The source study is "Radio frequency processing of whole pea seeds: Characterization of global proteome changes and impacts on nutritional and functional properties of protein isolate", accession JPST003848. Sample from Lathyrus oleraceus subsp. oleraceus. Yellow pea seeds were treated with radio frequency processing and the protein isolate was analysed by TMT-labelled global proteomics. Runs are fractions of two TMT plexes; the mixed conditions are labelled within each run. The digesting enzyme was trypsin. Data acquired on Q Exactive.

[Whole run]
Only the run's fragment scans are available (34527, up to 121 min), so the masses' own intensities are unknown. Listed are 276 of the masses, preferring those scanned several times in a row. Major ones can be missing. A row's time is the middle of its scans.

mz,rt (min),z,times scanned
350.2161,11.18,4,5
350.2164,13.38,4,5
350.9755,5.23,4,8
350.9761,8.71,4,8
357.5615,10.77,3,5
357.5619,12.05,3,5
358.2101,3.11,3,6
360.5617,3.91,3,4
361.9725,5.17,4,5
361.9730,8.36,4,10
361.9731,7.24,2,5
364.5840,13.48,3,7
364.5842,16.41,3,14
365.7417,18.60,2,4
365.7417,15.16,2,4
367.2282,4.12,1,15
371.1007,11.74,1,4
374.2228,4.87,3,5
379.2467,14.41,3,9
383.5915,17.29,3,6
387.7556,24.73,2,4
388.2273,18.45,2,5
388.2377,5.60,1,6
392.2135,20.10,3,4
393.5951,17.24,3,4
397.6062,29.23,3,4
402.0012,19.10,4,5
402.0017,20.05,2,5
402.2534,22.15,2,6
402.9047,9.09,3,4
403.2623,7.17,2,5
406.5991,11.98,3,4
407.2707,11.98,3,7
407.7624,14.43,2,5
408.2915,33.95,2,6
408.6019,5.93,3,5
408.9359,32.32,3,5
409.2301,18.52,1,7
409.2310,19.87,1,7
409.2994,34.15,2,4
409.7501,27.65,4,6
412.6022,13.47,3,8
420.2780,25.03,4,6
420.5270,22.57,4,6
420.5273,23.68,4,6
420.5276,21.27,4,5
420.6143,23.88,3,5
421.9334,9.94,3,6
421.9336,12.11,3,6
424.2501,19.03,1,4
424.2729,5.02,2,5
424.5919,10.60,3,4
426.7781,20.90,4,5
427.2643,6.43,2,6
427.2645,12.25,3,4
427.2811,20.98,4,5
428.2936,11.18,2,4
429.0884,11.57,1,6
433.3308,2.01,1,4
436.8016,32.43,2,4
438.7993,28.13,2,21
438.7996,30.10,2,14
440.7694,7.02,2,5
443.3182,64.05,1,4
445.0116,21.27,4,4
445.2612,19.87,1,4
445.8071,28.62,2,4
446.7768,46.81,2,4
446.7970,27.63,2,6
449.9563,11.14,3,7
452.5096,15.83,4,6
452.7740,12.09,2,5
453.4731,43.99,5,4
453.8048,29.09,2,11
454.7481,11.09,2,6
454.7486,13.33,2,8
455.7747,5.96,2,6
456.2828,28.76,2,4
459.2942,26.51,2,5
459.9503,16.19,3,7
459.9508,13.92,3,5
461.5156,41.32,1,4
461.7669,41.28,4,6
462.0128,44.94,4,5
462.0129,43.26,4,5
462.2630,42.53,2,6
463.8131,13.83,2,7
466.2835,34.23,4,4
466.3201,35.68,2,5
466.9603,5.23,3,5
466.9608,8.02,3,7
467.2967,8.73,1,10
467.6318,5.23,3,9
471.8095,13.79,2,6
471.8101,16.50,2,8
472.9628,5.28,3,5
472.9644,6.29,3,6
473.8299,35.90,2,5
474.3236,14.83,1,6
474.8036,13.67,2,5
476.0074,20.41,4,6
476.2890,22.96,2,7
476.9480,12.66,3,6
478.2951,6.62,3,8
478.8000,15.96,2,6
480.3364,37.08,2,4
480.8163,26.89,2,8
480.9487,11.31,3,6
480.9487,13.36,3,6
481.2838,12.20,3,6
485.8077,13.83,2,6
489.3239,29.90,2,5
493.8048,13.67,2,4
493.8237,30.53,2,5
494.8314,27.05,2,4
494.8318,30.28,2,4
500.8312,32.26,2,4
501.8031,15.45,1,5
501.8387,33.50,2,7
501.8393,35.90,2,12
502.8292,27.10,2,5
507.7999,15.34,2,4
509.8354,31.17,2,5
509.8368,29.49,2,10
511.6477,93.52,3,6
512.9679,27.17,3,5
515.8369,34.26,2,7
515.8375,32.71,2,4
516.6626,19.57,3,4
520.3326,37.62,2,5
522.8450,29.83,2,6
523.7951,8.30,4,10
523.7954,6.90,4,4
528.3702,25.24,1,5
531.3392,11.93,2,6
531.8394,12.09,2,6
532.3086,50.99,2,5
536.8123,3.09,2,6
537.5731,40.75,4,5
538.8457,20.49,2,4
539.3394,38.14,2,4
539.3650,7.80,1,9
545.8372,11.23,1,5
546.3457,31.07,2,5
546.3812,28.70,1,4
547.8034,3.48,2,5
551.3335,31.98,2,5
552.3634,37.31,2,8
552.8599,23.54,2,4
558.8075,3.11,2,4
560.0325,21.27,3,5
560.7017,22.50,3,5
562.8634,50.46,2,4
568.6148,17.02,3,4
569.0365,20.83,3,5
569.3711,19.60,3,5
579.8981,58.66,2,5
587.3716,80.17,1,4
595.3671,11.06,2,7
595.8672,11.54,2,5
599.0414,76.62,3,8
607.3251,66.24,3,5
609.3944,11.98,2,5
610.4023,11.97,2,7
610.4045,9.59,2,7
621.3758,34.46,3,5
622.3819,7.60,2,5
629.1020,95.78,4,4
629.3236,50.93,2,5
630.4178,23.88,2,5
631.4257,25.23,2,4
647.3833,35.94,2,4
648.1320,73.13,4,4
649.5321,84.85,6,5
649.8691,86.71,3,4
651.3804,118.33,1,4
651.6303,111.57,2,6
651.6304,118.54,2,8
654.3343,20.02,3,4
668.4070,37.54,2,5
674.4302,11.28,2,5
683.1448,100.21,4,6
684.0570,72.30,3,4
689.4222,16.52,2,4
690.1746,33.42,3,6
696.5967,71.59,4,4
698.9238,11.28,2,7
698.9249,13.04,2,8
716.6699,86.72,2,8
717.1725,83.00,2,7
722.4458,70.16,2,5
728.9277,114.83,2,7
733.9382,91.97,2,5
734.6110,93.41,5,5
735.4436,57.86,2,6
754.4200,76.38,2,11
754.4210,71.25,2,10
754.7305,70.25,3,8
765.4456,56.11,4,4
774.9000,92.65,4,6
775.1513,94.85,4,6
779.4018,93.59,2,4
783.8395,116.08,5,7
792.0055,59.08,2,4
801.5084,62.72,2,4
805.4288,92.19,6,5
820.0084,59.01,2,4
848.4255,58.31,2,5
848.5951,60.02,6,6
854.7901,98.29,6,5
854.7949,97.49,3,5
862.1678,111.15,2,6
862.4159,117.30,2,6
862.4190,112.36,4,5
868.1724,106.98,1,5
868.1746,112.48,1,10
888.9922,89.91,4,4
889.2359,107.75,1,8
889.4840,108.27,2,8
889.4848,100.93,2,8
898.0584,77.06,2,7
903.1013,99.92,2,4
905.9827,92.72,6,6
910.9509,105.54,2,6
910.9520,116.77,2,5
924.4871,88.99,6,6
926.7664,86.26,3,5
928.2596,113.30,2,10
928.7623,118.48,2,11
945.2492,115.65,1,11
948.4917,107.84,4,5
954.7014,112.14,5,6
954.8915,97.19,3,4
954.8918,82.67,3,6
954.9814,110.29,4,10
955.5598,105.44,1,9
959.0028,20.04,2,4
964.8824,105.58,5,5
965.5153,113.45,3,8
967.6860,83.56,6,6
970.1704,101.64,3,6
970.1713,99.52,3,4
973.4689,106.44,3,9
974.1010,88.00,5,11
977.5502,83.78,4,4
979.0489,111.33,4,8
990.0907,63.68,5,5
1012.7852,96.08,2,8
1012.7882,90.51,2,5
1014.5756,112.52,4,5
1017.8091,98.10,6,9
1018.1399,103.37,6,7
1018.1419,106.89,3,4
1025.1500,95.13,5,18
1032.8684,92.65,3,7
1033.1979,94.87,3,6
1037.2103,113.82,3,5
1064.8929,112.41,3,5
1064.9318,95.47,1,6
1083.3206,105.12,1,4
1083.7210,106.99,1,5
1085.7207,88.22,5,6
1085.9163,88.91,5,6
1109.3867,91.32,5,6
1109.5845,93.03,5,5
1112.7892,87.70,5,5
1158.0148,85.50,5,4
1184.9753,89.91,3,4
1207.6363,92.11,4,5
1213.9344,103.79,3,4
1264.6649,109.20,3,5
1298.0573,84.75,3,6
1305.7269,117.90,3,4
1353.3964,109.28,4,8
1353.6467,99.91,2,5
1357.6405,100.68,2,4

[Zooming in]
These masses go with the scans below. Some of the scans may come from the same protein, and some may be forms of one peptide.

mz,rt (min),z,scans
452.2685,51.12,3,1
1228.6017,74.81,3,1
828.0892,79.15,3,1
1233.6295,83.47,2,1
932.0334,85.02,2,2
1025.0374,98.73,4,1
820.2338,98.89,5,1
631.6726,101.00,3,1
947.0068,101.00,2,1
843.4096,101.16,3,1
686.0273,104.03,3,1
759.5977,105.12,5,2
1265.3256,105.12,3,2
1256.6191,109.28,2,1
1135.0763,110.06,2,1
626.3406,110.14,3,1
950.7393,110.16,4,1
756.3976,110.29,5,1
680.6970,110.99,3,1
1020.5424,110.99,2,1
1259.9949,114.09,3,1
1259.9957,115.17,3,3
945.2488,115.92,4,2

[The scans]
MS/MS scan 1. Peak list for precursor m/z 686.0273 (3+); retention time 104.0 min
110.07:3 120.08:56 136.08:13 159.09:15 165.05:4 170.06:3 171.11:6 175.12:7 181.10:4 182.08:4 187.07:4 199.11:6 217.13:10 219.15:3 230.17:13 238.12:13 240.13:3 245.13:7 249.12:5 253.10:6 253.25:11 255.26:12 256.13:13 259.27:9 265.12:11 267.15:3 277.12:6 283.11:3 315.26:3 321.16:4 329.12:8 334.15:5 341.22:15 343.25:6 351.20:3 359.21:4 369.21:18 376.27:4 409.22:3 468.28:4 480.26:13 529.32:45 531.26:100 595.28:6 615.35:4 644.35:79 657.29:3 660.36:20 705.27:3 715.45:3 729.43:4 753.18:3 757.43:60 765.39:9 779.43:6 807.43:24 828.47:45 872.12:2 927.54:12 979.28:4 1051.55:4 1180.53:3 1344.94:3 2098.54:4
Annotation: 182.08 = y1, 329.12 = y2, 359.21 = b1, 531.26 = b3, 644.35 = b4, 757.43 = b5, 828.47 = b6, 927.54 = b7, 265.12 = y2-CH4SO, 729.43 = a5, 171.11 = internal AV, 181.10 = internal PT-H2O, 199.11 = internal PT, 238.12 = internal PTG-H2O, 256.13 = internal PTG, 334.15 = internal FW, 369.21 = internal AVPT, 468.28 = internal PTGIV, 615.35 = internal PTGIVF, 120.08 = imm(F), 136.08 = imm(Y), 159.09 = imm(W), 230.17 = cleaved tag
Interpretation: (tmt)-EGDIIAVPTGIVFWM(ox)Y
Probability correct: 95%

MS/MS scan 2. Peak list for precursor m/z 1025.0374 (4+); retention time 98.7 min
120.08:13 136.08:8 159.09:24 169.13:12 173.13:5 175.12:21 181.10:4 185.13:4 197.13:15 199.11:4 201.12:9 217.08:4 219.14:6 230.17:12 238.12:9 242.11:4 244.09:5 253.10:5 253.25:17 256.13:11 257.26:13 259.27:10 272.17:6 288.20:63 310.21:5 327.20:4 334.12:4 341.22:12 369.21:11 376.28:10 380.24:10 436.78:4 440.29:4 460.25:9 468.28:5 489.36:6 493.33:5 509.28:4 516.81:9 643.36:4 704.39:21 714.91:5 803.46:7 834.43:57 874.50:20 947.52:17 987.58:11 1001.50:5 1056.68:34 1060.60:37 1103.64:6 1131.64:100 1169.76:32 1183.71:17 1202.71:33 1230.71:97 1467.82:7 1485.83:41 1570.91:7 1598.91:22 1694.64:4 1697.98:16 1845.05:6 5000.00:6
Annotation: 175.12 = y1, 288.20 = y2, 704.39 = y6, 803.46 = y7, 874.50 = y8, 987.58 = y9, 1183.71 = y11, 834.43 = b5, 947.52 = b6, 1060.60 = b7, 1131.64 = b8, 1230.71 = b9, 714.91 = b11++, 1485.83 = b12, 1598.91 = b13, 1697.98 = b14, 1845.05 = b15, 1467.82 = b12-H2O, 1103.64 = a8, 1202.71 = a9, 1570.91 = a13, 169.13 = internal VP-CO, 173.13 = internal SL-CO, 181.10 = internal PT-H2O, 185.13 = internal IA, 197.13 = internal VP, 199.11 = internal PT, 201.12 = internal SL, 217.08 = internal DT, 238.12 = internal PTG-H2O, 244.09 = internal DQ, 256.13 = internal PTG, 310.21 = internal PVI, 334.12 = internal WM(ox), 369.21 = internal AVPT, 468.28 = internal PTGIV, 120.08 = imm(F), 136.08 = imm(Y), 159.09 = imm(W), 230.17 = cleaved tag
Interpretation: (tmt)-FREGDIIAVPTGIVFWM(ox)YNDQDTPVIAVSLTDIR
Probability correct: 99%

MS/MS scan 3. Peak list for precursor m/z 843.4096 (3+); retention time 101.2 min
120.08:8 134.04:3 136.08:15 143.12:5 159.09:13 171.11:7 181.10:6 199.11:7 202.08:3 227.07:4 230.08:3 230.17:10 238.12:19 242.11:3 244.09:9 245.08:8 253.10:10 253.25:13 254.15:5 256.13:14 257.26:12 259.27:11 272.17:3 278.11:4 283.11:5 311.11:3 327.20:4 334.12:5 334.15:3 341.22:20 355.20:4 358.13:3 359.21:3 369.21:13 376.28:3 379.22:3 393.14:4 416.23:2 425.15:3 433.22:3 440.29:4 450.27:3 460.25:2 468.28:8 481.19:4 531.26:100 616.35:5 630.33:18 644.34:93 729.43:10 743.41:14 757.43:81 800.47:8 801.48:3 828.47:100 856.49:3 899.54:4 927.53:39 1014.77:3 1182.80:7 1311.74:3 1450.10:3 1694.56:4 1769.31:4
Annotation: 134.04 = y1, 359.21 = b1, 416.23 = b2, 531.26 = b3, 644.34 = b4, 757.43 = b5, 828.47 = b6, 927.53 = b7, 1311.74 = b11, 244.09 = y2-H2O, 245.08 = y2-NH3, 616.35 = a4, 729.43 = a5, 800.47 = a6, 899.54 = a7, 143.12 = internal AV-CO, 171.11 = internal AV, 202.08 = internal ND-CO, 230.08 = internal ND, 278.11 = internal YN, 334.15 = internal FW, 358.13 = internal NDQ, 393.14 = internal YND, 433.22 = internal VFW, 481.19 = internal WMY, 120.08 = imm(F), 136.08 = imm(Y), 159.09 = imm(W), 230.17 = cleaved tag
Interpretation: (tmt)-EGDIIAVP(ox)TGIVFWMYNDQD
Probability correct: 45%
Other contenders: (tmt)-EGDIIAVPTGIVFWM(ox)YNDQD 30%; (tmt)-EGDIIAVPTGIVFW(ox)MYNDQD 15%
The doubt is over which residue is modified.

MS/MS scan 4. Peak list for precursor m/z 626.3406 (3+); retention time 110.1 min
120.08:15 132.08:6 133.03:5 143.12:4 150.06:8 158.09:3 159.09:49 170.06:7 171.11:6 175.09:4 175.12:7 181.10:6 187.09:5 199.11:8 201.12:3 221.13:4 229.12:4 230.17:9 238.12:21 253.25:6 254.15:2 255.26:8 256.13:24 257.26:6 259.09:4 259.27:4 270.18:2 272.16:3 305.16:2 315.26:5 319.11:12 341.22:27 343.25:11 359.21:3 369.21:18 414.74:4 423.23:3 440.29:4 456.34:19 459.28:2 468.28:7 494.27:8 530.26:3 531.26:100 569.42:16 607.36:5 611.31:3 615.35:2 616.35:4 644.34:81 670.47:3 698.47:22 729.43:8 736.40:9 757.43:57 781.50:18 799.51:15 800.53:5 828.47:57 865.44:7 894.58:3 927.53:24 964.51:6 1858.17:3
Against scan 1, the neutral mass is about 179.06 Da lighter. Recurring here: scan 1's b1, b3, b4, b5, b6 and b7. Moved by the same mass: that scan's y2 to 150.06 (y1 here).
Annotation: 150.06 = y1, 359.21 = b1, 531.26 = b3, 644.34 = b4, 757.43 = b5, 828.47 = b6, 927.53 = b7, 616.35 = a4, 729.43 = a5, 143.12 = internal AV-CO, 171.11 = internal AV, 181.10 = internal PT-H2O, 199.11 = internal PT, 201.12 = internal DI-CO, 229.12 = internal DI, 238.12 = internal PTG-H2O, 254.15 = internal TGI-H2O, 256.13 = internal PTG, 270.18 = internal GIV, 272.16 = internal TGI, 369.21 = internal AVPT, 468.28 = internal PTGIV, 615.35 = internal PTGIVF, 120.08 = imm(F), 159.09 = imm(W), 230.17 = cleaved tag
Interpretation: (tmt)-EGDIIAVPTGIVFWM
Probability correct: 99%

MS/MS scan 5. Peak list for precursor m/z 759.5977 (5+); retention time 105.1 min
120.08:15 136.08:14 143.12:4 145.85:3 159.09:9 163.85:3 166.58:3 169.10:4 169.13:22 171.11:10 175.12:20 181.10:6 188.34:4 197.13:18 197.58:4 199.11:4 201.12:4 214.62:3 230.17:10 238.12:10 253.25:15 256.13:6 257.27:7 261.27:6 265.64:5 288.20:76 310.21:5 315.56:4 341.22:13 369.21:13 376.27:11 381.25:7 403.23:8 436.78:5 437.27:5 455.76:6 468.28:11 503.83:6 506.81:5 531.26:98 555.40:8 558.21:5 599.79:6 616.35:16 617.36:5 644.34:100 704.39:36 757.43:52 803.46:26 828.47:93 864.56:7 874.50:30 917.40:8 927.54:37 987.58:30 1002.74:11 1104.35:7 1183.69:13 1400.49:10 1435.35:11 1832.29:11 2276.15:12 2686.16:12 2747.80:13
Relative to scan 2, the neutral mass is about 303.17 Da lighter. Recurring here: scan 2's y1, y2, y6, y7, y8 and y9. Moved by the same mass: scan 2's b5 to 531.26 (b3 here), b6 to 644.34 (b4 here), b7 to 757.43 (b5 here), b8 to 828.47 (b6 here), b9 to 927.54 (b7 here).
Annotation: 175.12 = y1, 288.20 = y2, 403.23 = y3, 617.36 = y5, 704.39 = y6, 803.46 = y7, 874.50 = y8, 987.58 = y9, 531.26 = b3, 644.34 = b4, 757.43 = b5, 828.47 = b6, 927.54 = b7, 616.35 = a4, 143.12 = internal AV-CO, 169.13 = internal VP-CO, 171.11 = internal AV, 181.10 = internal PT-H2O, 197.13 = internal VP, 199.11 = internal PT, 201.12 = internal SL, 238.12 = internal PTG-H2O, 256.13 = internal PTG, 310.21 = internal PVI, 369.21 = internal AVPT, 381.25 = internal IAVP, 468.28 = internal PTGIV, 120.08 = imm(F), 136.08 = imm(Y), 159.09 = imm(W), 230.17 = cleaved tag
Interpretation: (tmt)-EGDIIAVPTGIVFWM(ox)YNDQDTPVIAVSLTDIR
Probability correct: 90%

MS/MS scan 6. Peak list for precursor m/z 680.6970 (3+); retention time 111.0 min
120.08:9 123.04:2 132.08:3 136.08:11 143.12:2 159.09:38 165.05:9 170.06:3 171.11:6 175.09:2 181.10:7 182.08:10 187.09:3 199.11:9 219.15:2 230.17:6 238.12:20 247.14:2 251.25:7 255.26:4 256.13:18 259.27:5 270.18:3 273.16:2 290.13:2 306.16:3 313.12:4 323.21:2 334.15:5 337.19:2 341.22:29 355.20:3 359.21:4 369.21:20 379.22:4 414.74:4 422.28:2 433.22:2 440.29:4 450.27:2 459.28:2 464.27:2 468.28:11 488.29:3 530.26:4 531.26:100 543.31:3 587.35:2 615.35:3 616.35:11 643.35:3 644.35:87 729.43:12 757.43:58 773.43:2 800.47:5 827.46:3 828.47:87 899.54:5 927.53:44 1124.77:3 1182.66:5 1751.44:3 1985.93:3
Against scan 1, the neutral mass is about 15.99 Da lighter. Shared peaks include scan 1's b1, b3, b4, b5, b6, b7 and y1. Shifted by that mass: that scan's y2 to 313.12.
Annotation: 182.08 = y1, 313.12 = y2, 359.21 = b1, 531.26 = b3, 644.35 = b4, 757.43 = b5, 828.47 = b6, 927.53 = b7, 1182.66 = b10, 616.35 = a4, 729.43 = a5, 800.47 = a6, 899.54 = a7, 143.12 = internal AV-CO, 171.11 = internal AV, 181.10 = internal PT-H2O, 199.11 = internal PT, 219.15 = internal VF-CO, 238.12 = internal PTG-H2O, 247.14 = internal VF, 256.13 = internal PTG, 270.18 = internal GIV, 306.16 = internal FW-CO, 334.15 = internal FW, 355.20 = internal VPTG, 369.21 = internal AVPT, 433.22 = internal VFW, 468.28 = internal PTGIV, 615.35 = internal PTGIVF, 120.08 = imm(F), 136.08 = imm(Y), 159.09 = imm(W), 230.17 = cleaved tag
Interpretation: (tmt)-EGDIIAVPTGIVFWMY
Probability correct: 99%

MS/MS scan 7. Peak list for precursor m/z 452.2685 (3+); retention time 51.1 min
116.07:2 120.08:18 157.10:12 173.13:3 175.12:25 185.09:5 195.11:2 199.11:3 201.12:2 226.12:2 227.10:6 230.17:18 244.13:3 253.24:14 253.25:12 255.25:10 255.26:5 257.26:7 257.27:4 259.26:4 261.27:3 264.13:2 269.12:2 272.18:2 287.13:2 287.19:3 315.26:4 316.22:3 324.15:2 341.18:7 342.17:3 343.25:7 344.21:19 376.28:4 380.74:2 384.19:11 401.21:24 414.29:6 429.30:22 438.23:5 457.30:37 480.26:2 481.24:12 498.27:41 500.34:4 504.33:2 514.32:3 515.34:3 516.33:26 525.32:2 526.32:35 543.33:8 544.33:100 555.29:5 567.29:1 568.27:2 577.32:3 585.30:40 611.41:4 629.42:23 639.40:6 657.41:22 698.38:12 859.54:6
Annotation: 175.12 = y1, 401.21 = y3, 498.27 = y4, 585.30 = y5, 698.38 = y6, 287.19 = b1, 344.21 = b2, 457.30 = b3, 544.33 = b4, 657.41 = b5, 287.13 = y2-NH3, 384.19 = y3-NH3, 480.26 = y4-H2O, 481.24 = y4-NH3, 567.29 = y5-H2O, 568.27 = y5-NH3, 341.18 = y6-NH3++, 526.32 = b4-H2O, 639.40 = b5-H2O, 316.22 = a2, 429.30 = a3, 516.33 = a4, 629.42 = a5, 157.10 = internal SP-CO, 173.13 = internal LS-CO, 185.09 = internal SP, 195.11 = internal PP, 199.11 = internal PE-CO, 201.12 = internal LS, 227.10 = internal PE, 324.15 = internal PPE, 230.17 = cleaved tag
Interpretation: (tmt)-GGLSIISPPER
Probability correct: 99%

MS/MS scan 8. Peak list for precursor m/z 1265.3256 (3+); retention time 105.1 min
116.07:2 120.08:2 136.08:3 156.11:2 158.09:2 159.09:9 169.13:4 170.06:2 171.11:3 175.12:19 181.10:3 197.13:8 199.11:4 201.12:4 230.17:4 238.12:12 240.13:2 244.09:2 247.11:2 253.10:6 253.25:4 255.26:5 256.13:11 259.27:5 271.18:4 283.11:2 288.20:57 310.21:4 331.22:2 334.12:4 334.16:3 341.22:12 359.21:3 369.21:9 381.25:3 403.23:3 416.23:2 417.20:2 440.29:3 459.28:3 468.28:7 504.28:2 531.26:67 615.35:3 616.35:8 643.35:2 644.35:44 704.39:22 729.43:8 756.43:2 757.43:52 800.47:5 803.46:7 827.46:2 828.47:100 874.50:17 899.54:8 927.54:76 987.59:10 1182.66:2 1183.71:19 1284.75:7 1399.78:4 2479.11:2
The same neutral mass as scan 5, at another charge and at about the same time. The peaks in common include scan 5's b7, y1, y2, y3, y6, y7, y8 and y9.
Annotation: 175.12 = y1, 288.20 = y2, 403.23 = y3, 504.28 = y4, 704.39 = y6, 803.46 = y7, 874.50 = y8, 987.59 = y9, 1183.71 = y11, 1284.75 = y12, 1399.78 = y13, 359.21 = b1, 416.23 = b2, 531.26 = b3, 644.35 = b4, 757.43 = b5, 828.47 = b6, 927.54 = b7, 1182.66 = b10, 158.09 = y1-NH3, 271.18 = y2-NH3, 331.22 = a1, 616.35 = a4, 729.43 = a5, 800.47 = a6, 899.54 = a7, 169.13 = internal VP-CO, 171.11 = internal AV, 181.10 = internal PT-H2O, 197.13 = internal VP, 199.11 = internal PT, 201.12 = internal SL, 238.12 = internal PTG-H2O, 244.09 = internal DQ, 256.13 = internal PTG, 310.21 = internal PVI, 334.12 = internal WM(ox), 334.16 = internal FW, 369.21 = internal AVPT, 381.25 = internal IAVP, 417.20 = internal SLTD, 468.28 = internal PTGIV, 615.35 = internal PTGIVF, 120.08 = imm(F), 136.08 = imm(Y), 159.09 = imm(W), 230.17 = cleaved tag
Interpretation: (tmt)-EGDIIAVPTGIVFWM(ox)YNDQDTPVIAVSLTDIR
Probability correct: 99%

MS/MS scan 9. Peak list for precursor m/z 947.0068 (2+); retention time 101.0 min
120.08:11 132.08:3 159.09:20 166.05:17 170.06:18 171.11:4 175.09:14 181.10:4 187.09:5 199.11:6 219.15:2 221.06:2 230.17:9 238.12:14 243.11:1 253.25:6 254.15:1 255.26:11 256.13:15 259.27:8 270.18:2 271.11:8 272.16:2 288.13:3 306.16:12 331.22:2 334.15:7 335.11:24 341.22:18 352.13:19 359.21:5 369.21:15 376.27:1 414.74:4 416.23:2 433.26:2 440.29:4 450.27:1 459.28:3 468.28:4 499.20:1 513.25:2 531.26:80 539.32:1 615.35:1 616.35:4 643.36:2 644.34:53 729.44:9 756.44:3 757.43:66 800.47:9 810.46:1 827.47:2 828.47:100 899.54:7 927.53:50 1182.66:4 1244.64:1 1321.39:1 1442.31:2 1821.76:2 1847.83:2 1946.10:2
Compared with scan 4, the neutral mass is about 16.00 Da heavier. Recurring here: scan 4's b1, b3, b4, b5, b6 and b7. Shifted by that mass: that scan's y1 to 166.05.
Annotation: 166.05 = y1, 352.13 = y2, 499.20 = y3, 359.21 = b1, 416.23 = b2, 531.26 = b3, 644.34 = b4, 757.43 = b5, 828.47 = b6, 927.53 = b7, 1182.66 = b10, 288.13 = y2-CH4SO, 513.25 = b3-H2O, 810.46 = b6-H2O, 331.22 = a1, 616.35 = a4, 729.44 = a5, 800.47 = a6, 899.54 = a7, 171.11 = internal AV, 181.10 = internal PT-H2O, 199.11 = internal PT, 238.12 = internal PTG-H2O, 254.15 = internal TGI-H2O, 256.13 = internal PTG, 270.18 = internal GIV, 272.16 = internal TGI, 306.16 = internal FW-CO, 334.15 = internal FW, 369.21 = internal AVPT, 468.28 = internal PTGIV, 615.35 = internal PTGIVF, 120.08 = imm(F), 159.09 = imm(W), 230.17 = cleaved tag
Interpretation: (tmt)-EGDIIAVPTGIVFWM(ox)
Probability correct: 60%
Other contenders: (tmt)-EGDIIAVPTGIVFW(ox)M 40%
The doubt is over which residue is modified.

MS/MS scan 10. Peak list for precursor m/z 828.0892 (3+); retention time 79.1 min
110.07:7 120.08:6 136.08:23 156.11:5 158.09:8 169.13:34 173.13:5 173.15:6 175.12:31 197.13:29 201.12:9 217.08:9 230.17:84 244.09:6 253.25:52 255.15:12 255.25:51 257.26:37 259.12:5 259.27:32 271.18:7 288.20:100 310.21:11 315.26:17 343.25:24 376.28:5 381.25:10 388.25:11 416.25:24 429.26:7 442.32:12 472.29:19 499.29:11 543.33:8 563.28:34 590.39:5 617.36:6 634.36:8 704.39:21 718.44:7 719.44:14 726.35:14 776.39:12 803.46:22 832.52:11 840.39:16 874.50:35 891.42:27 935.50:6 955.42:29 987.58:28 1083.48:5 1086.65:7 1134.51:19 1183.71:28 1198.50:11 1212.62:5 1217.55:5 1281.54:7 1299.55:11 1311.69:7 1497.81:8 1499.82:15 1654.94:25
Relative to scan 5, the neutral mass is about 1311.71 Da lighter. The peaks in common include scan 5's y1, y2, y5, y6, y7, y8 and y9.
Annotation: 175.12 = y1, 288.20 = y2, 617.36 = y5, 704.39 = y6, 803.46 = y7, 874.50 = y8, 987.58 = y9, 1086.65 = y10, 1183.71 = y11, 416.25 = b1, 563.28 = b2, 726.35 = b3, 840.39 = b4, 955.42 = b5, 1083.48 = b6, 1198.50 = b7, 1299.55 = b8, 158.09 = y1-NH3, 271.18 = y2-NH3, 499.29 = b2-CH4SO, 776.39 = b4-CH4SO, 891.42 = b5-CH4SO, 1134.51 = b7-CH4SO, 1281.54 = b8-H2O, 388.25 = a1, 169.13 = internal PV-CO, 173.13 = internal SL-CO, 197.13 = internal PV, 201.12 = internal SL, 217.08 = internal DT, 244.09 = internal DQ, 310.21 = internal PVI, 381.25 = internal PVIA, 136.08 = imm(Y), 230.17 = cleaved tag
Interpretation: (tmt)-WM(ox)YNDQDTPVIAVSLTDIR
Probability correct: 98%

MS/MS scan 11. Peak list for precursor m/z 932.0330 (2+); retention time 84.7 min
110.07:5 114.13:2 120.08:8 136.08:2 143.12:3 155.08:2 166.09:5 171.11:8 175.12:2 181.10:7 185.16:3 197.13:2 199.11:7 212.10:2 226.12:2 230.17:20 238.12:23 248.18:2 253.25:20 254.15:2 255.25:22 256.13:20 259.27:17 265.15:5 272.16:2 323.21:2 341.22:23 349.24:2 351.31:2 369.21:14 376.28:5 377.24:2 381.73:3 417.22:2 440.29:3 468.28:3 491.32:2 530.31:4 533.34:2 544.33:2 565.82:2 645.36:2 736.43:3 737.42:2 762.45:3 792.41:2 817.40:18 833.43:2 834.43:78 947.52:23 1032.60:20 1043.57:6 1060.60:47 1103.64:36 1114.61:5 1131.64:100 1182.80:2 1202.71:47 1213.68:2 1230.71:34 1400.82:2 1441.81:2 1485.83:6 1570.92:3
Compared with scan 2, the neutral mass is about 2234.07 Da lighter. The peaks in common include that scan's b5, b6, b7, b8, b9 and b12.
Annotation: 166.09 = y1, 265.15 = y2, 377.24 = b1, 533.34 = b2, 834.43 = b5, 947.52 = b6, 1060.60 = b7, 1131.64 = b8, 1230.71 = b9, 1485.83 = b12, 645.36 = b3-NH3, 817.40 = b5-NH3, 1043.57 = b7-NH3, 1114.61 = b8-NH3, 1213.68 = b9-NH3, 349.24 = a1, 1032.60 = a7, 1103.64 = a8, 1202.71 = a9, 143.12 = internal AV-CO, 171.11 = internal AV, 181.10 = internal PT-H2O, 197.13 = internal VP, 199.11 = internal PT, 238.12 = internal PTG-H2O, 254.15 = internal TGI-H2O, 256.13 = internal PTG, 272.16 = internal TGI, 369.21 = internal AVPT, 468.28 = internal PTGIV, 120.08 = imm(F), 230.17 = cleaved tag
Interpretation: (tmt)-FREGDIIAVPTGIVF
Probability correct: 99%

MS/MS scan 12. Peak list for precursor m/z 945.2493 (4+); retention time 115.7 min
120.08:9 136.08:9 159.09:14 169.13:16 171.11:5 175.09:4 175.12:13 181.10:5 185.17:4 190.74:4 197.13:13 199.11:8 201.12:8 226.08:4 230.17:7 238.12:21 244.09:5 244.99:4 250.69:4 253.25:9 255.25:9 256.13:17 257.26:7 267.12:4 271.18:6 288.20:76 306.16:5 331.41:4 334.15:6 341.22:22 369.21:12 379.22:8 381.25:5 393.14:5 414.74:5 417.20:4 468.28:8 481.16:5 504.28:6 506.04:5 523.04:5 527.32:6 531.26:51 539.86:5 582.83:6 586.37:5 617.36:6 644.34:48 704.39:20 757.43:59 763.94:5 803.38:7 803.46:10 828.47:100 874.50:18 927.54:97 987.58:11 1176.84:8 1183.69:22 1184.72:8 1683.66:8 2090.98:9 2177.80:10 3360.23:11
Relative to scan 5, this peptide measures about 15.98 Da lighter. Shared peaks include scan 5's b7, y1, y2, y5, y6, y7, y8 and y9.
Annotation: 175.12 = y1, 288.20 = y2, 504.28 = y4, 617.36 = y5, 704.39 = y6, 803.46 = y7, 874.50 = y8, 987.58 = y9, 531.26 = b3, 644.34 = b4, 757.43 = b5, 828.47 = b6, 927.54 = b7, 271.18 = y2-NH3, 169.13 = internal VP-CO, 171.11 = internal AV, 181.10 = internal PT-H2O, 197.13 = internal VP, 199.11 = internal PT, 201.12 = internal SL, 238.12 = internal PTG-H2O, 244.09 = internal DQ, 256.13 = internal PTG, 306.16 = internal FW-CO, 334.15 = internal FW, 369.21 = internal AVPT, 381.25 = internal IAVP, 393.14 = internal YND, 417.20 = internal SLTD, 468.28 = internal PTGIV, 120.08 = imm(F), 136.08 = imm(Y), 159.09 = imm(W), 230.17 = cleaved tag
Interpretation: (tmt)-EGDIIAVPTGIVFWMYNDQDTPVIAVSLTDIR
Probability correct: 90%

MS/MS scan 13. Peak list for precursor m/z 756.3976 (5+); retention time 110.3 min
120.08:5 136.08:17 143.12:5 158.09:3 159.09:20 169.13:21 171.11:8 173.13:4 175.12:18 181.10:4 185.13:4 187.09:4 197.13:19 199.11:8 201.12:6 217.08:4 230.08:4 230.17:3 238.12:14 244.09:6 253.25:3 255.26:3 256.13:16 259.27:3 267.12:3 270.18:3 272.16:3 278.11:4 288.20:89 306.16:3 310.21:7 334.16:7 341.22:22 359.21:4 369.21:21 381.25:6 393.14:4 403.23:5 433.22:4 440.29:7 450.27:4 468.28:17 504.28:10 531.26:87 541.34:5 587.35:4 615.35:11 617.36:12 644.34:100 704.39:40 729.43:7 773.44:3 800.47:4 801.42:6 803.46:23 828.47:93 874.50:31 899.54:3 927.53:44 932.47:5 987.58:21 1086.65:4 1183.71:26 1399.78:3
The same neutral mass as scan 12, in a different charge state, but 5 min earlier. Shared peaks include that scan's y1, y2, y4, y5, y6, y7, y8 and y9.
Annotation: 175.12 = y1, 288.20 = y2, 403.23 = y3, 504.28 = y4, 617.36 = y5, 704.39 = y6, 803.46 = y7, 874.50 = y8, 987.58 = y9, 1086.65 = y10, 1183.71 = y11, 1399.78 = y13, 359.21 = b1, 531.26 = b3, 644.34 = b4, 828.47 = b6, 927.53 = b7, 158.09 = y1-NH3, 800.47 = a6, 899.54 = a7, 143.12 = internal AV-CO, 169.13 = internal VP-CO, 171.11 = internal AV, 173.13 = internal SL-CO, 181.10 = internal PT-H2O, 185.13 = internal IA, 197.13 = internal VP, 199.11 = internal PT, 201.12 = internal SL, 217.08 = internal DT, 230.08 = internal ND, 238.12 = internal PTG-H2O, 244.09 = internal DQ, 256.13 = internal PTG, 270.18 = internal GIV, 272.16 = internal TGI, 278.11 = internal YN, 306.16 = internal FW-CO, 310.21 = internal PVI, 334.16 = internal FW, 369.21 = internal AVPT, 381.25 = internal IAVP, 393.14 = internal YND, 433.22 = internal VFW, 468.28 = internal PTGIV, 615.35 = internal PTGIVF, 120.08 = imm(F), 136.08 = imm(Y), 159.09 = imm(W), 230.17 = cleaved tag
Interpretation: (tmt)-EGDIIAVPTGIVFWMYNDQDTPVIAVSLTDIR
Probability correct: 99%

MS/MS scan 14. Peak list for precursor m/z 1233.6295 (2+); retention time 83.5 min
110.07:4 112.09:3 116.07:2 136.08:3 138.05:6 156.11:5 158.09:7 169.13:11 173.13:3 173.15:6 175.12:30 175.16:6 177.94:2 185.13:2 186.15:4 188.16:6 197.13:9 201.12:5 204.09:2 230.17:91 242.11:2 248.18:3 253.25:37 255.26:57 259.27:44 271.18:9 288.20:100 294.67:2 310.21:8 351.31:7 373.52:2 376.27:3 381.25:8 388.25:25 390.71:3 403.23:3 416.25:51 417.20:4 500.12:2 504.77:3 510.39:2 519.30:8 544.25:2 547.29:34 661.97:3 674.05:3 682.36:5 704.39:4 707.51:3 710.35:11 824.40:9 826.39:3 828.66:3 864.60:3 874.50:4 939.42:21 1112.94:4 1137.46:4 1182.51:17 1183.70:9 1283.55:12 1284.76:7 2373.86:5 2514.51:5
Against scan 10, the neutral mass is about 16.00 Da lighter. The peaks in common include that scan's b1, y1, y2, y6, y8 and y11. Shifted by that mass: that scan's b2 to 547.29, b3 to 710.35, b4 to 824.40, b5 to 939.42, b7 to 1182.51.
Annotation: 175.12 = y1, 288.20 = y2, 403.23 = y3, 704.39 = y6, 874.50 = y8, 1183.70 = y11, 1284.76 = y12, 416.25 = b1, 547.29 = b2, 710.35 = b3, 824.40 = b4, 939.42 = b5, 1182.51 = b7, 1283.55 = b8, 158.09 = y1-NH3, 271.18 = y2-NH3, 388.25 = a1, 519.30 = a2, 682.36 = a3, 169.13 = internal PV-CO, 173.13 = internal SL-CO, 185.13 = internal IA, 197.13 = internal PV, 201.12 = internal SL, 310.21 = internal PVI, 381.25 = internal PVIA, 417.20 = internal SLTD, 112.09 = imm(R-NH3), 136.08 = imm(Y), 230.17 = cleaved tag
Interpretation: (tmt)-WMYNDQDTPVIAVSLTDIR
Probability correct: 99%

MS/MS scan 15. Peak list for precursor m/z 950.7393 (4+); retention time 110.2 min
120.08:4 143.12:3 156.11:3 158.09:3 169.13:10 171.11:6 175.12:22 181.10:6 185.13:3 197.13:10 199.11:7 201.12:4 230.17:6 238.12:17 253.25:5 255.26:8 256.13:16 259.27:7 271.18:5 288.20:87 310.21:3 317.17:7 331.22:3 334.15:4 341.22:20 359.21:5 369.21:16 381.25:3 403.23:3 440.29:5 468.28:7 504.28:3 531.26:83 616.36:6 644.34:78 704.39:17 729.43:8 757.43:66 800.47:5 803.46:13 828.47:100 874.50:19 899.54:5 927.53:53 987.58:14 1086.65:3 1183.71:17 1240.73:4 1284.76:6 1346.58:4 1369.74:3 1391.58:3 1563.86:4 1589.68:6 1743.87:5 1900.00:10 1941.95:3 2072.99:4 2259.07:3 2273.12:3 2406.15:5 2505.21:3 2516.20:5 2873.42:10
Relative to scan 12, the neutral mass is about 21.96 Da heavier. The peaks in common include that scan's b7, y1, y2, y4, y6, y7, y8 and y9.
Annotation: 175.12 = y1, 288.20 = y2, 403.23 = y3, 504.28 = y4, 704.39 = y6, 803.46 = y7, 874.50 = y8, 987.58 = y9, 1086.65 = y10, 1183.71 = y11, 1284.76 = y12, 1941.95 = y17, 2072.99 = y18, 2259.07 = y19, 2406.15 = y20, 2505.21 = y21, 2873.42 = y25, 359.21 = b1, 531.26 = b3, 644.34 = b4, 757.43 = b5, 828.47 = b6, 927.53 = b7, 2273.12 = b18, 2516.20 = b20, 158.09 = y1-NH3, 271.18 = y2-NH3, 331.22 = a1, 729.43 = a5, 800.47 = a6, 899.54 = a7, 143.12 = internal AV-CO, 169.13 = internal VP-CO, 171.11 = internal AV, 181.10 = internal PT-H2O, 185.13 = internal IA, 197.13 = internal VP, 199.11 = internal PT, 201.12 = internal SL, 238.12 = internal PTG-H2O, 256.13 = internal PTG, 310.21 = internal PVI, 334.15 = internal FW, 369.21 = internal AVPT, 381.25 = internal IAVP, 468.28 = internal PTGIV, 120.08 = imm(F), 230.17 = cleaved tag
Interpretation: (tmt)-EGDIIAVPTGIVFWMYNDQDTPVIAVSLTDIR + a sodium ion in place of a proton (+21.982 Da) (site open)
Probability correct: 90%

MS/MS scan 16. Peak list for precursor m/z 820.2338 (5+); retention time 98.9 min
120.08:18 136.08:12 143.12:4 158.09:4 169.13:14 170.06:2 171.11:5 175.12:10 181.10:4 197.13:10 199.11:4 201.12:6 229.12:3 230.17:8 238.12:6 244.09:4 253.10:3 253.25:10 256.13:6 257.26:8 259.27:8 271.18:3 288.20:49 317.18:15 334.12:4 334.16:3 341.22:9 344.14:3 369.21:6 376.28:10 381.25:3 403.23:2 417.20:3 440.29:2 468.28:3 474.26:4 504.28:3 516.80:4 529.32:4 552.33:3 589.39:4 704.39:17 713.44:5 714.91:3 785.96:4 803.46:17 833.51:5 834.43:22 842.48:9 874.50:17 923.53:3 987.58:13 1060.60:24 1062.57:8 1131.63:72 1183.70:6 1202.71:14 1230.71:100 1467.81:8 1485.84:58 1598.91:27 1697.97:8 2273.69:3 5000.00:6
The same neutral mass as scan 2, at another charge and at about the same time. Recurring here: scan 2's b14, y1, y2, y6, y7, y8, y9 and y11.
Annotation: 175.12 = y1, 288.20 = y2, 403.23 = y3, 504.28 = y4, 704.39 = y6, 803.46 = y7, 874.50 = y8, 987.58 = y9, 1183.70 = y11, 834.43 = b5, 474.26 = b6++, 1060.60 = b7, 1131.63 = b8, 1230.71 = b9, 714.91 = b11++, 1598.91 = b13, 1697.97 = b14, 158.09 = y1-NH3, 271.18 = y2-NH3, 1467.81 = b12-H2O, 1202.71 = a9, 143.12 = internal AV-CO, 169.13 = internal VP-CO, 171.11 = internal AV, 181.10 = internal PT-H2O, 197.13 = internal VP, 199.11 = internal PT, 201.12 = internal SL, 229.12 = internal DI, 238.12 = internal PTG-H2O, 244.09 = internal DQ, 256.13 = internal PTG, 334.12 = internal WM(ox), 334.16 = internal FW, 369.21 = internal AVPT, 381.25 = internal IAVP, 417.20 = internal SLTD, 468.28 = internal PTGIV, 120.08 = imm(F), 136.08 = imm(Y), 230.17 = cleaved tag
Interpretation: (tmt)-FREGDIIAVPTGIVFWM(ox)YNDQDTPVIAVSLTDIR
Probability correct: 99%

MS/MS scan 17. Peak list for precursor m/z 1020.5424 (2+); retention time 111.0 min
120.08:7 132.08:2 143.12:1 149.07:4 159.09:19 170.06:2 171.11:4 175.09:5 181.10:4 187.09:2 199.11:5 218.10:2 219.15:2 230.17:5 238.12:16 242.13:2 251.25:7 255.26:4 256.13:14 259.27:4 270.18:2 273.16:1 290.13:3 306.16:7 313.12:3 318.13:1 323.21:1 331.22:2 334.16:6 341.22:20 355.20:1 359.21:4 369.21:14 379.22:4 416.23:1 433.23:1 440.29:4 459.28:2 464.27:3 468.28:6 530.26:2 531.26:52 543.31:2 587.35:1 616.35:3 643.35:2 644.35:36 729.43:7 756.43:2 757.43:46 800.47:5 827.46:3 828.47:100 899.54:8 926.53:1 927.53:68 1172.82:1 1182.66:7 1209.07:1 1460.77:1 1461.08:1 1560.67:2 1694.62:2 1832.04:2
Same neutral mass as scan 6, in a different charge state and at about the same time. Shared peaks include scan 6's b1, b3, b4, b5, b6, b7, b10 and y2.
Annotation: 313.12 = y2, 359.21 = b1, 416.23 = b2, 531.26 = b3, 644.35 = b4, 757.43 = b5, 828.47 = b6, 927.53 = b7, 1182.66 = b10, 331.22 = a1, 616.35 = a4, 729.43 = a5, 800.47 = a6, 899.54 = a7, 143.12 = internal AV-CO, 171.11 = internal AV, 181.10 = internal PT-H2O, 199.11 = internal PT, 238.12 = internal PTG-H2O, 256.13 = internal PTG, 270.18 = internal GIV, 290.13 = internal WM-CO, 306.16 = internal FW-CO, 318.13 = internal WM, 334.16 = internal FW, 355.20 = internal VPTG, 369.21 = internal AVPT, 433.23 = internal VFW, 468.28 = internal PTGIV, 120.08 = imm(F), 159.09 = imm(W), 230.17 = cleaved tag
Interpretation: (tmt)-EGDIIAVPTGIVFWMY
Probability correct: 99%

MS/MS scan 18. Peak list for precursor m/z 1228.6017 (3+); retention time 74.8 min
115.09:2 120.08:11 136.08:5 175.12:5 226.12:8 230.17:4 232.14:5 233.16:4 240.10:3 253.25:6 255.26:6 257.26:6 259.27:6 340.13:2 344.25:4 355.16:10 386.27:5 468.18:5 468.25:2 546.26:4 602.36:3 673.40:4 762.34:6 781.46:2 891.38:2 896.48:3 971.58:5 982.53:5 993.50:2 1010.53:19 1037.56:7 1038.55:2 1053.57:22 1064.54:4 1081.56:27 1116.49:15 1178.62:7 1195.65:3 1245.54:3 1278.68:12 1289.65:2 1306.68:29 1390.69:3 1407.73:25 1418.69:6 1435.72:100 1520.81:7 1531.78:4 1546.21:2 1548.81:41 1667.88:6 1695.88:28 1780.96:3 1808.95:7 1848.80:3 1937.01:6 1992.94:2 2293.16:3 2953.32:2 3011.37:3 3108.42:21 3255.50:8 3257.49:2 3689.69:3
Annotation: 386.27 = b1, 896.48 = b5, 1010.53 = b6, 1081.56 = b7, 1178.62 = b8, 1306.68 = b9, 1435.72 = b10, 1548.81 = b11, 993.50 = b6-NH3, 1064.54 = b7-NH3, 1289.65 = b9-NH3, 1418.69 = b10-NH3, 1531.78 = b11-NH3, 982.53 = a6, 1053.57 = a7, 1278.68 = a9, 1407.73 = a10, 1520.81 = a11, 226.12 = internal PQ, 355.16 = internal PQE, 468.25 = internal PQEI, 120.08 = imm(F), 136.08 = imm(Y), 230.17 = cleaved tag
Interpretation: [+229.1629]-RPYYSNAPQEIYIQQGNGYFGIVFPGC[+45.9877]PET
Probability correct: 90%

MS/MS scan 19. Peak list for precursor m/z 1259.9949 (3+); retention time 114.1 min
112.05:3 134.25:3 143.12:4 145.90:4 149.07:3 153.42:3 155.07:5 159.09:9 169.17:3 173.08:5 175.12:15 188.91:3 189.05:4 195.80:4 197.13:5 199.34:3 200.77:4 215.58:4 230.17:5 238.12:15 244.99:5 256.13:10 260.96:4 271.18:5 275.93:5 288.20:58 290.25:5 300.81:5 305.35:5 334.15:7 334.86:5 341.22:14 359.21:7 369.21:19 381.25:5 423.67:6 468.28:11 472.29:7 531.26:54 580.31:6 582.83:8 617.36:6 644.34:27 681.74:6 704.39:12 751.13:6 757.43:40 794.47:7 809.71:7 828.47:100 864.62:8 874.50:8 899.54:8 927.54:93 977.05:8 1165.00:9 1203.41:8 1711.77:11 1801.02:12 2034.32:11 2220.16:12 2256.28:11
Same neutral mass as scan 12, in a different charge state, but 2 min earlier. Recurring here: scan 12's b5, b6, b7, y1, y2, y5, y6 and y8.
Annotation: 175.12 = y1, 288.20 = y2, 617.36 = y5, 704.39 = y6, 874.50 = y8, 359.21 = b1, 531.26 = b3, 644.34 = b4, 757.43 = b5, 828.47 = b6, 927.54 = b7, 271.18 = y2-NH3, 899.54 = a7, 197.13 = internal VP, 238.12 = internal PTG-H2O, 256.13 = internal PTG, 334.15 = internal FW, 369.21 = internal AVPT, 381.25 = internal IAVP, 468.28 = internal PTGIV, 159.09 = imm(W), 230.17 = cleaved tag
Interpretation: (tmt)-EGDIIAVPTGIVFWMYNDQDTPVIAVSLTDIR
Probability correct: 90%

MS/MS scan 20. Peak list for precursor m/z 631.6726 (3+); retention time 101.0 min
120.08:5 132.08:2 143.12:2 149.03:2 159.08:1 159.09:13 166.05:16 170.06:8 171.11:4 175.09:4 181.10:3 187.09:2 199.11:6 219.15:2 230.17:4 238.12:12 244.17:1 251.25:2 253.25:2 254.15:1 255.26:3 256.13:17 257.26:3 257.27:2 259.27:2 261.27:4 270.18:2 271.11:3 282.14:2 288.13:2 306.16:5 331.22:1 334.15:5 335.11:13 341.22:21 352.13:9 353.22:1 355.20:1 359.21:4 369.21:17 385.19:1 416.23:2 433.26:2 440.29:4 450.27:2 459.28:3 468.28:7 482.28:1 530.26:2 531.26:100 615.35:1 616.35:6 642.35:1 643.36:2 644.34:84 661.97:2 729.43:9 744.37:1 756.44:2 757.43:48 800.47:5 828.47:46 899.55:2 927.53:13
Relative to scan 4, this peptide measures about 16.00 Da heavier. Recurring here: that scan's b1, b3, b4, b5, b6 and b7. Shifted by that mass: scan 4's y1 to 166.05.
Annotation: 166.05 = y1, 352.13 = y2, 359.21 = b1, 416.23 = b2, 531.26 = b3, 644.34 = b4, 757.43 = b5, 828.47 = b6, 927.53 = b7, 288.13 = y2-CH4SO, 331.22 = a1, 616.35 = a4, 729.43 = a5, 800.47 = a6, 899.55 = a7, 143.12 = internal AV-CO, 159.08 = internal TG, 171.11 = internal AV, 181.10 = internal PT-H2O, 199.11 = internal PT, 238.12 = internal PTG-H2O, 256.13 = internal PTG, 270.18 = internal GIV, 306.16 = internal FW-CO, 334.15 = internal FW, 355.20 = internal VPTG, 369.21 = internal AVPT, 468.28 = internal PTGIV, 615.35 = internal PTGIVF, 120.08 = imm(F), 159.09 = imm(W), 230.17 = cleaved tag
Interpretation: (tmt)-EGDIIAVPTGIVFWM(ox)
Probability correct: 90%
Other contenders: (tmt)-EGDIIAVPTGIVFW(ox)M 10%
The doubt is over which residue is modified.

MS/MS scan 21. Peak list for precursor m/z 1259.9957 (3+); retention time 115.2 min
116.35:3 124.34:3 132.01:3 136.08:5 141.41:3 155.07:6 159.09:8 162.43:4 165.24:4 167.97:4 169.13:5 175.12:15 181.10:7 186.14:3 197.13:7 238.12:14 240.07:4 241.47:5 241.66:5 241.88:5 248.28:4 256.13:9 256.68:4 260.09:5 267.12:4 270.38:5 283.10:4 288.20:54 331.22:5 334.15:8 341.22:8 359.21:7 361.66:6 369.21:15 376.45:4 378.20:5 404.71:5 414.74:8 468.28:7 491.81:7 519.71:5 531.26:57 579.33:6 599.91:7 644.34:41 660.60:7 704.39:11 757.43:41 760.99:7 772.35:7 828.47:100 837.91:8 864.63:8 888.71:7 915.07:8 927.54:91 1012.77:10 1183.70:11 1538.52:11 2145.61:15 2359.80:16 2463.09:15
The same precursor as scan 19. The peaks in common include scan 19's b3, b4, b5, b6, b7, y1, y2 and y6.
Annotation: 175.12 = y1, 288.20 = y2, 704.39 = y6, 1183.70 = y11, 359.21 = b1, 531.26 = b3, 644.34 = b4, 757.43 = b5, 828.47 = b6, 927.54 = b7, 331.22 = a1, 169.13 = internal VP-CO, 197.13 = internal VP, 238.12 = internal PTG-H2O, 256.13 = internal PTG, 334.15 = internal FW, 369.21 = internal AVPT, 468.28 = internal PTGIV, 136.08 = imm(Y), 159.09 = imm(W)
Interpretation: (tmt)-EGDIIAVPTGIVFWMYNDQDTPVIAVSLTDIR
Probability correct: 90%

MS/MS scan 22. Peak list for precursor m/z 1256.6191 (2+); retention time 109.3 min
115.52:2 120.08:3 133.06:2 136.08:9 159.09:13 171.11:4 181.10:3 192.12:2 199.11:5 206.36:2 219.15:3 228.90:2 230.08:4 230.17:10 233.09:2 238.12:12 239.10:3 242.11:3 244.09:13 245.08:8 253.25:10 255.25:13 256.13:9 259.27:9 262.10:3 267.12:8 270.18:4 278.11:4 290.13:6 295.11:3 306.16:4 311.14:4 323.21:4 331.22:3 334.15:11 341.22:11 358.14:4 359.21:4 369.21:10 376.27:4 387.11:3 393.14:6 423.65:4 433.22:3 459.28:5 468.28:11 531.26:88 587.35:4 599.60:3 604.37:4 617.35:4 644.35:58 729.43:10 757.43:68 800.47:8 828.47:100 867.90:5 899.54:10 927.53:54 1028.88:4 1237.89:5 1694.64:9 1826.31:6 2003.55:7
Relative to scan 17, this peptide measures about 472.15 Da heavier. Recurring here: scan 17's b1, b3, b4, b5, b6 and b7.
Annotation: 262.10 = y2, 359.21 = b1, 531.26 = b3, 644.35 = b4, 757.43 = b5, 828.47 = b6, 927.53 = b7, 244.09 = y2-H2O, 245.08 = y2-NH3, 331.22 = a1, 729.43 = a5, 800.47 = a6, 899.54 = a7, 171.11 = internal AV, 181.10 = internal PT-H2O, 199.11 = internal PT, 230.08 = internal ND, 238.12 = internal PTG-H2O, 256.13 = internal PTG, 267.12 = internal MY-CO, 270.18 = internal GIV, 278.11 = internal YN, 295.11 = internal MY, 306.16 = internal FW-CO, 334.15 = internal FW, 358.14 = internal NDQ, 369.21 = internal AVPT, 393.14 = internal YND, 433.22 = internal VFW, 468.28 = internal PTGIV, 120.08 = imm(F), 136.08 = imm(Y), 159.09 = imm(W), 230.17 = cleaved tag
Interpretation: (tmt)-EGDIIAVPTGIVFWMYNDQD
Probability correct: 90%

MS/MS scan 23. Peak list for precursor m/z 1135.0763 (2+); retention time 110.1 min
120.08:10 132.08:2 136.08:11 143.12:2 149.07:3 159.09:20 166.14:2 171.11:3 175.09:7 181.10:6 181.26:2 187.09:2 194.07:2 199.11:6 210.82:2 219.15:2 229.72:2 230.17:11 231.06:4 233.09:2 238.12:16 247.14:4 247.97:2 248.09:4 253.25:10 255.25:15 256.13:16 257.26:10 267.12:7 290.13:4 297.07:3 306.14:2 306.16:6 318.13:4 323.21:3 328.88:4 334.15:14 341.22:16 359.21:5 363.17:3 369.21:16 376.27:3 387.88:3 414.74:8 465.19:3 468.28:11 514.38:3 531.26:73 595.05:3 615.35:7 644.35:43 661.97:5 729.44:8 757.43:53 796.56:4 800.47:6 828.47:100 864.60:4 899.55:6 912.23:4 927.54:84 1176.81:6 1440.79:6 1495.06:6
Against scan 17, the neutral mass is about 229.07 Da heavier. The peaks in common include that scan's b1, b3, b4, b5, b6 and b7.
Annotation: 248.09 = y2, 359.21 = b1, 531.26 = b3, 644.35 = b4, 757.43 = b5, 828.47 = b6, 927.54 = b7, 231.06 = y2-NH3, 729.44 = a5, 800.47 = a6, 143.12 = internal AV-CO, 171.11 = internal AV, 181.10 = internal PT-H2O, 199.11 = internal PT, 219.15 = internal VF-CO, 238.12 = internal PTG-H2O, 247.14 = internal VF, 256.13 = internal PTG, 290.13 = internal WM-CO, 306.16 = internal FW-CO, 318.13 = internal WM, 334.15 = internal FW, 369.21 = internal AVPT, 465.19 = internal FWM, 468.28 = internal PTGIV, 615.35 = internal PTGIVF, 120.08 = imm(F), 136.08 = imm(Y), 159.09 = imm(W), 230.17 = cleaved tag
Interpretation: (tmt)-EGDIIAVPTGIVFWMYND
Probability correct: 85%

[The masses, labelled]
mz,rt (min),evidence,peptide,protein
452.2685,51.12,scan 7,(tmt)-GGLSIISPPER,a variant or close relative of LEGA2
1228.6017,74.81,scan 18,[+229.1629]-RPYYSNAPQEIYIQQGNGYFGIVFPGC[+45.9877]PET,a variant or close relative of LEGA2
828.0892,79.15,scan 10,(tmt)-WM(ox)YNDQDTPVIAVSLTDIR,LEGA2 (or a close relative)
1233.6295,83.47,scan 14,(tmt)-WMYNDQDTPVIAVSLTDIR,LEGA2 (or a close relative)
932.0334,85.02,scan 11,(tmt)-FREGDIIAVPTGIVF,LEGA2 (or a close relative)
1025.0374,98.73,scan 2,(tmt)-FREGDIIAVPTGIVFWM(ox)YNDQDTPVIAVSLTDIR,LEGA2 (or a close relative)
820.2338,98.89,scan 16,(tmt)-FREGDIIAVPTGIVFWM(ox)YNDQDTPVIAVSLTDIR,LEGA2 (or a close relative)
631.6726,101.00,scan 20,(tmt)-EGDIIAVPTGIVFWM(ox) (site uncertain),LEGA2 (or a close relative)
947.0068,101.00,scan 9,(tmt)-EGDIIAVPTGIVFWM(ox) (site uncertain),LEGA2 (or a close relative)
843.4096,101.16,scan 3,(tmt)-EGDIIAVP(ox)TGIVFWMYNDQD (site uncertain),LEGA2 (or a close relative)
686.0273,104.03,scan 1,(tmt)-EGDIIAVPTGIVFWM(ox)Y,LEGA2 (or a close relative)
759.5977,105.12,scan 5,(tmt)-EGDIIAVPTGIVFWM(ox)YNDQDTPVIAVSLTDIR,LEGA2 (or a close relative)
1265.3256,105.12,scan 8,(tmt)-EGDIIAVPTGIVFWM(ox)YNDQDTPVIAVSLTDIR,LEGA2 (or a close relative)
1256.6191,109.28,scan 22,(tmt)-EGDIIAVPTGIVFWMYNDQD,LEGA2 (or a close relative)
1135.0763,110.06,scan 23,(tmt)-EGDIIAVPTGIVFWMYND,LEGA2 (or a close relative)
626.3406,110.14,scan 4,(tmt)-EGDIIAVPTGIVFWM,LEGA2 (or a close relative)
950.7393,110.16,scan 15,"(tmt)-EGDIIAVPTGIVFWMYNDQDTPVIAVSLTDIR and a sodium ion in place of a proton (+21.982 Da), position not fixed by the fragments",LEGA2 (or a close relative)
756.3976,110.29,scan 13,(tmt)-EGDIIAVPTGIVFWMYNDQDTPVIAVSLTDIR,LEGA2 (or a close relative)
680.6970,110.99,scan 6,(tmt)-EGDIIAVPTGIVFWMY,LEGA2 (or a close relative)
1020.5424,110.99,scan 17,(tmt)-EGDIIAVPTGIVFWMY,LEGA2 (or a close relative)
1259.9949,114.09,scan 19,(tmt)-EGDIIAVPTGIVFWMYNDQDTPVIAVSLTDIR,LEGA2 (or a close relative)
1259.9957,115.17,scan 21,(tmt)-EGDIIAVPTGIVFWMYNDQDTPVIAVSLTDIR,LEGA2 (or a close relative)
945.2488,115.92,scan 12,(tmt)-EGDIIAVPTGIVFWMYNDQDTPVIAVSLTDIR,LEGA2 (or a close relative)

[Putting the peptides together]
- Scans 1, 2, 3, 4, 5, 6, 7, 8, 9, 10, 11, 12, 13, 14, 15, 16, 17, 18, 19, 20, 21, 22 and 23: 10 peptides of Legumin A2 (LEGA2, P15838) or of its close relatives.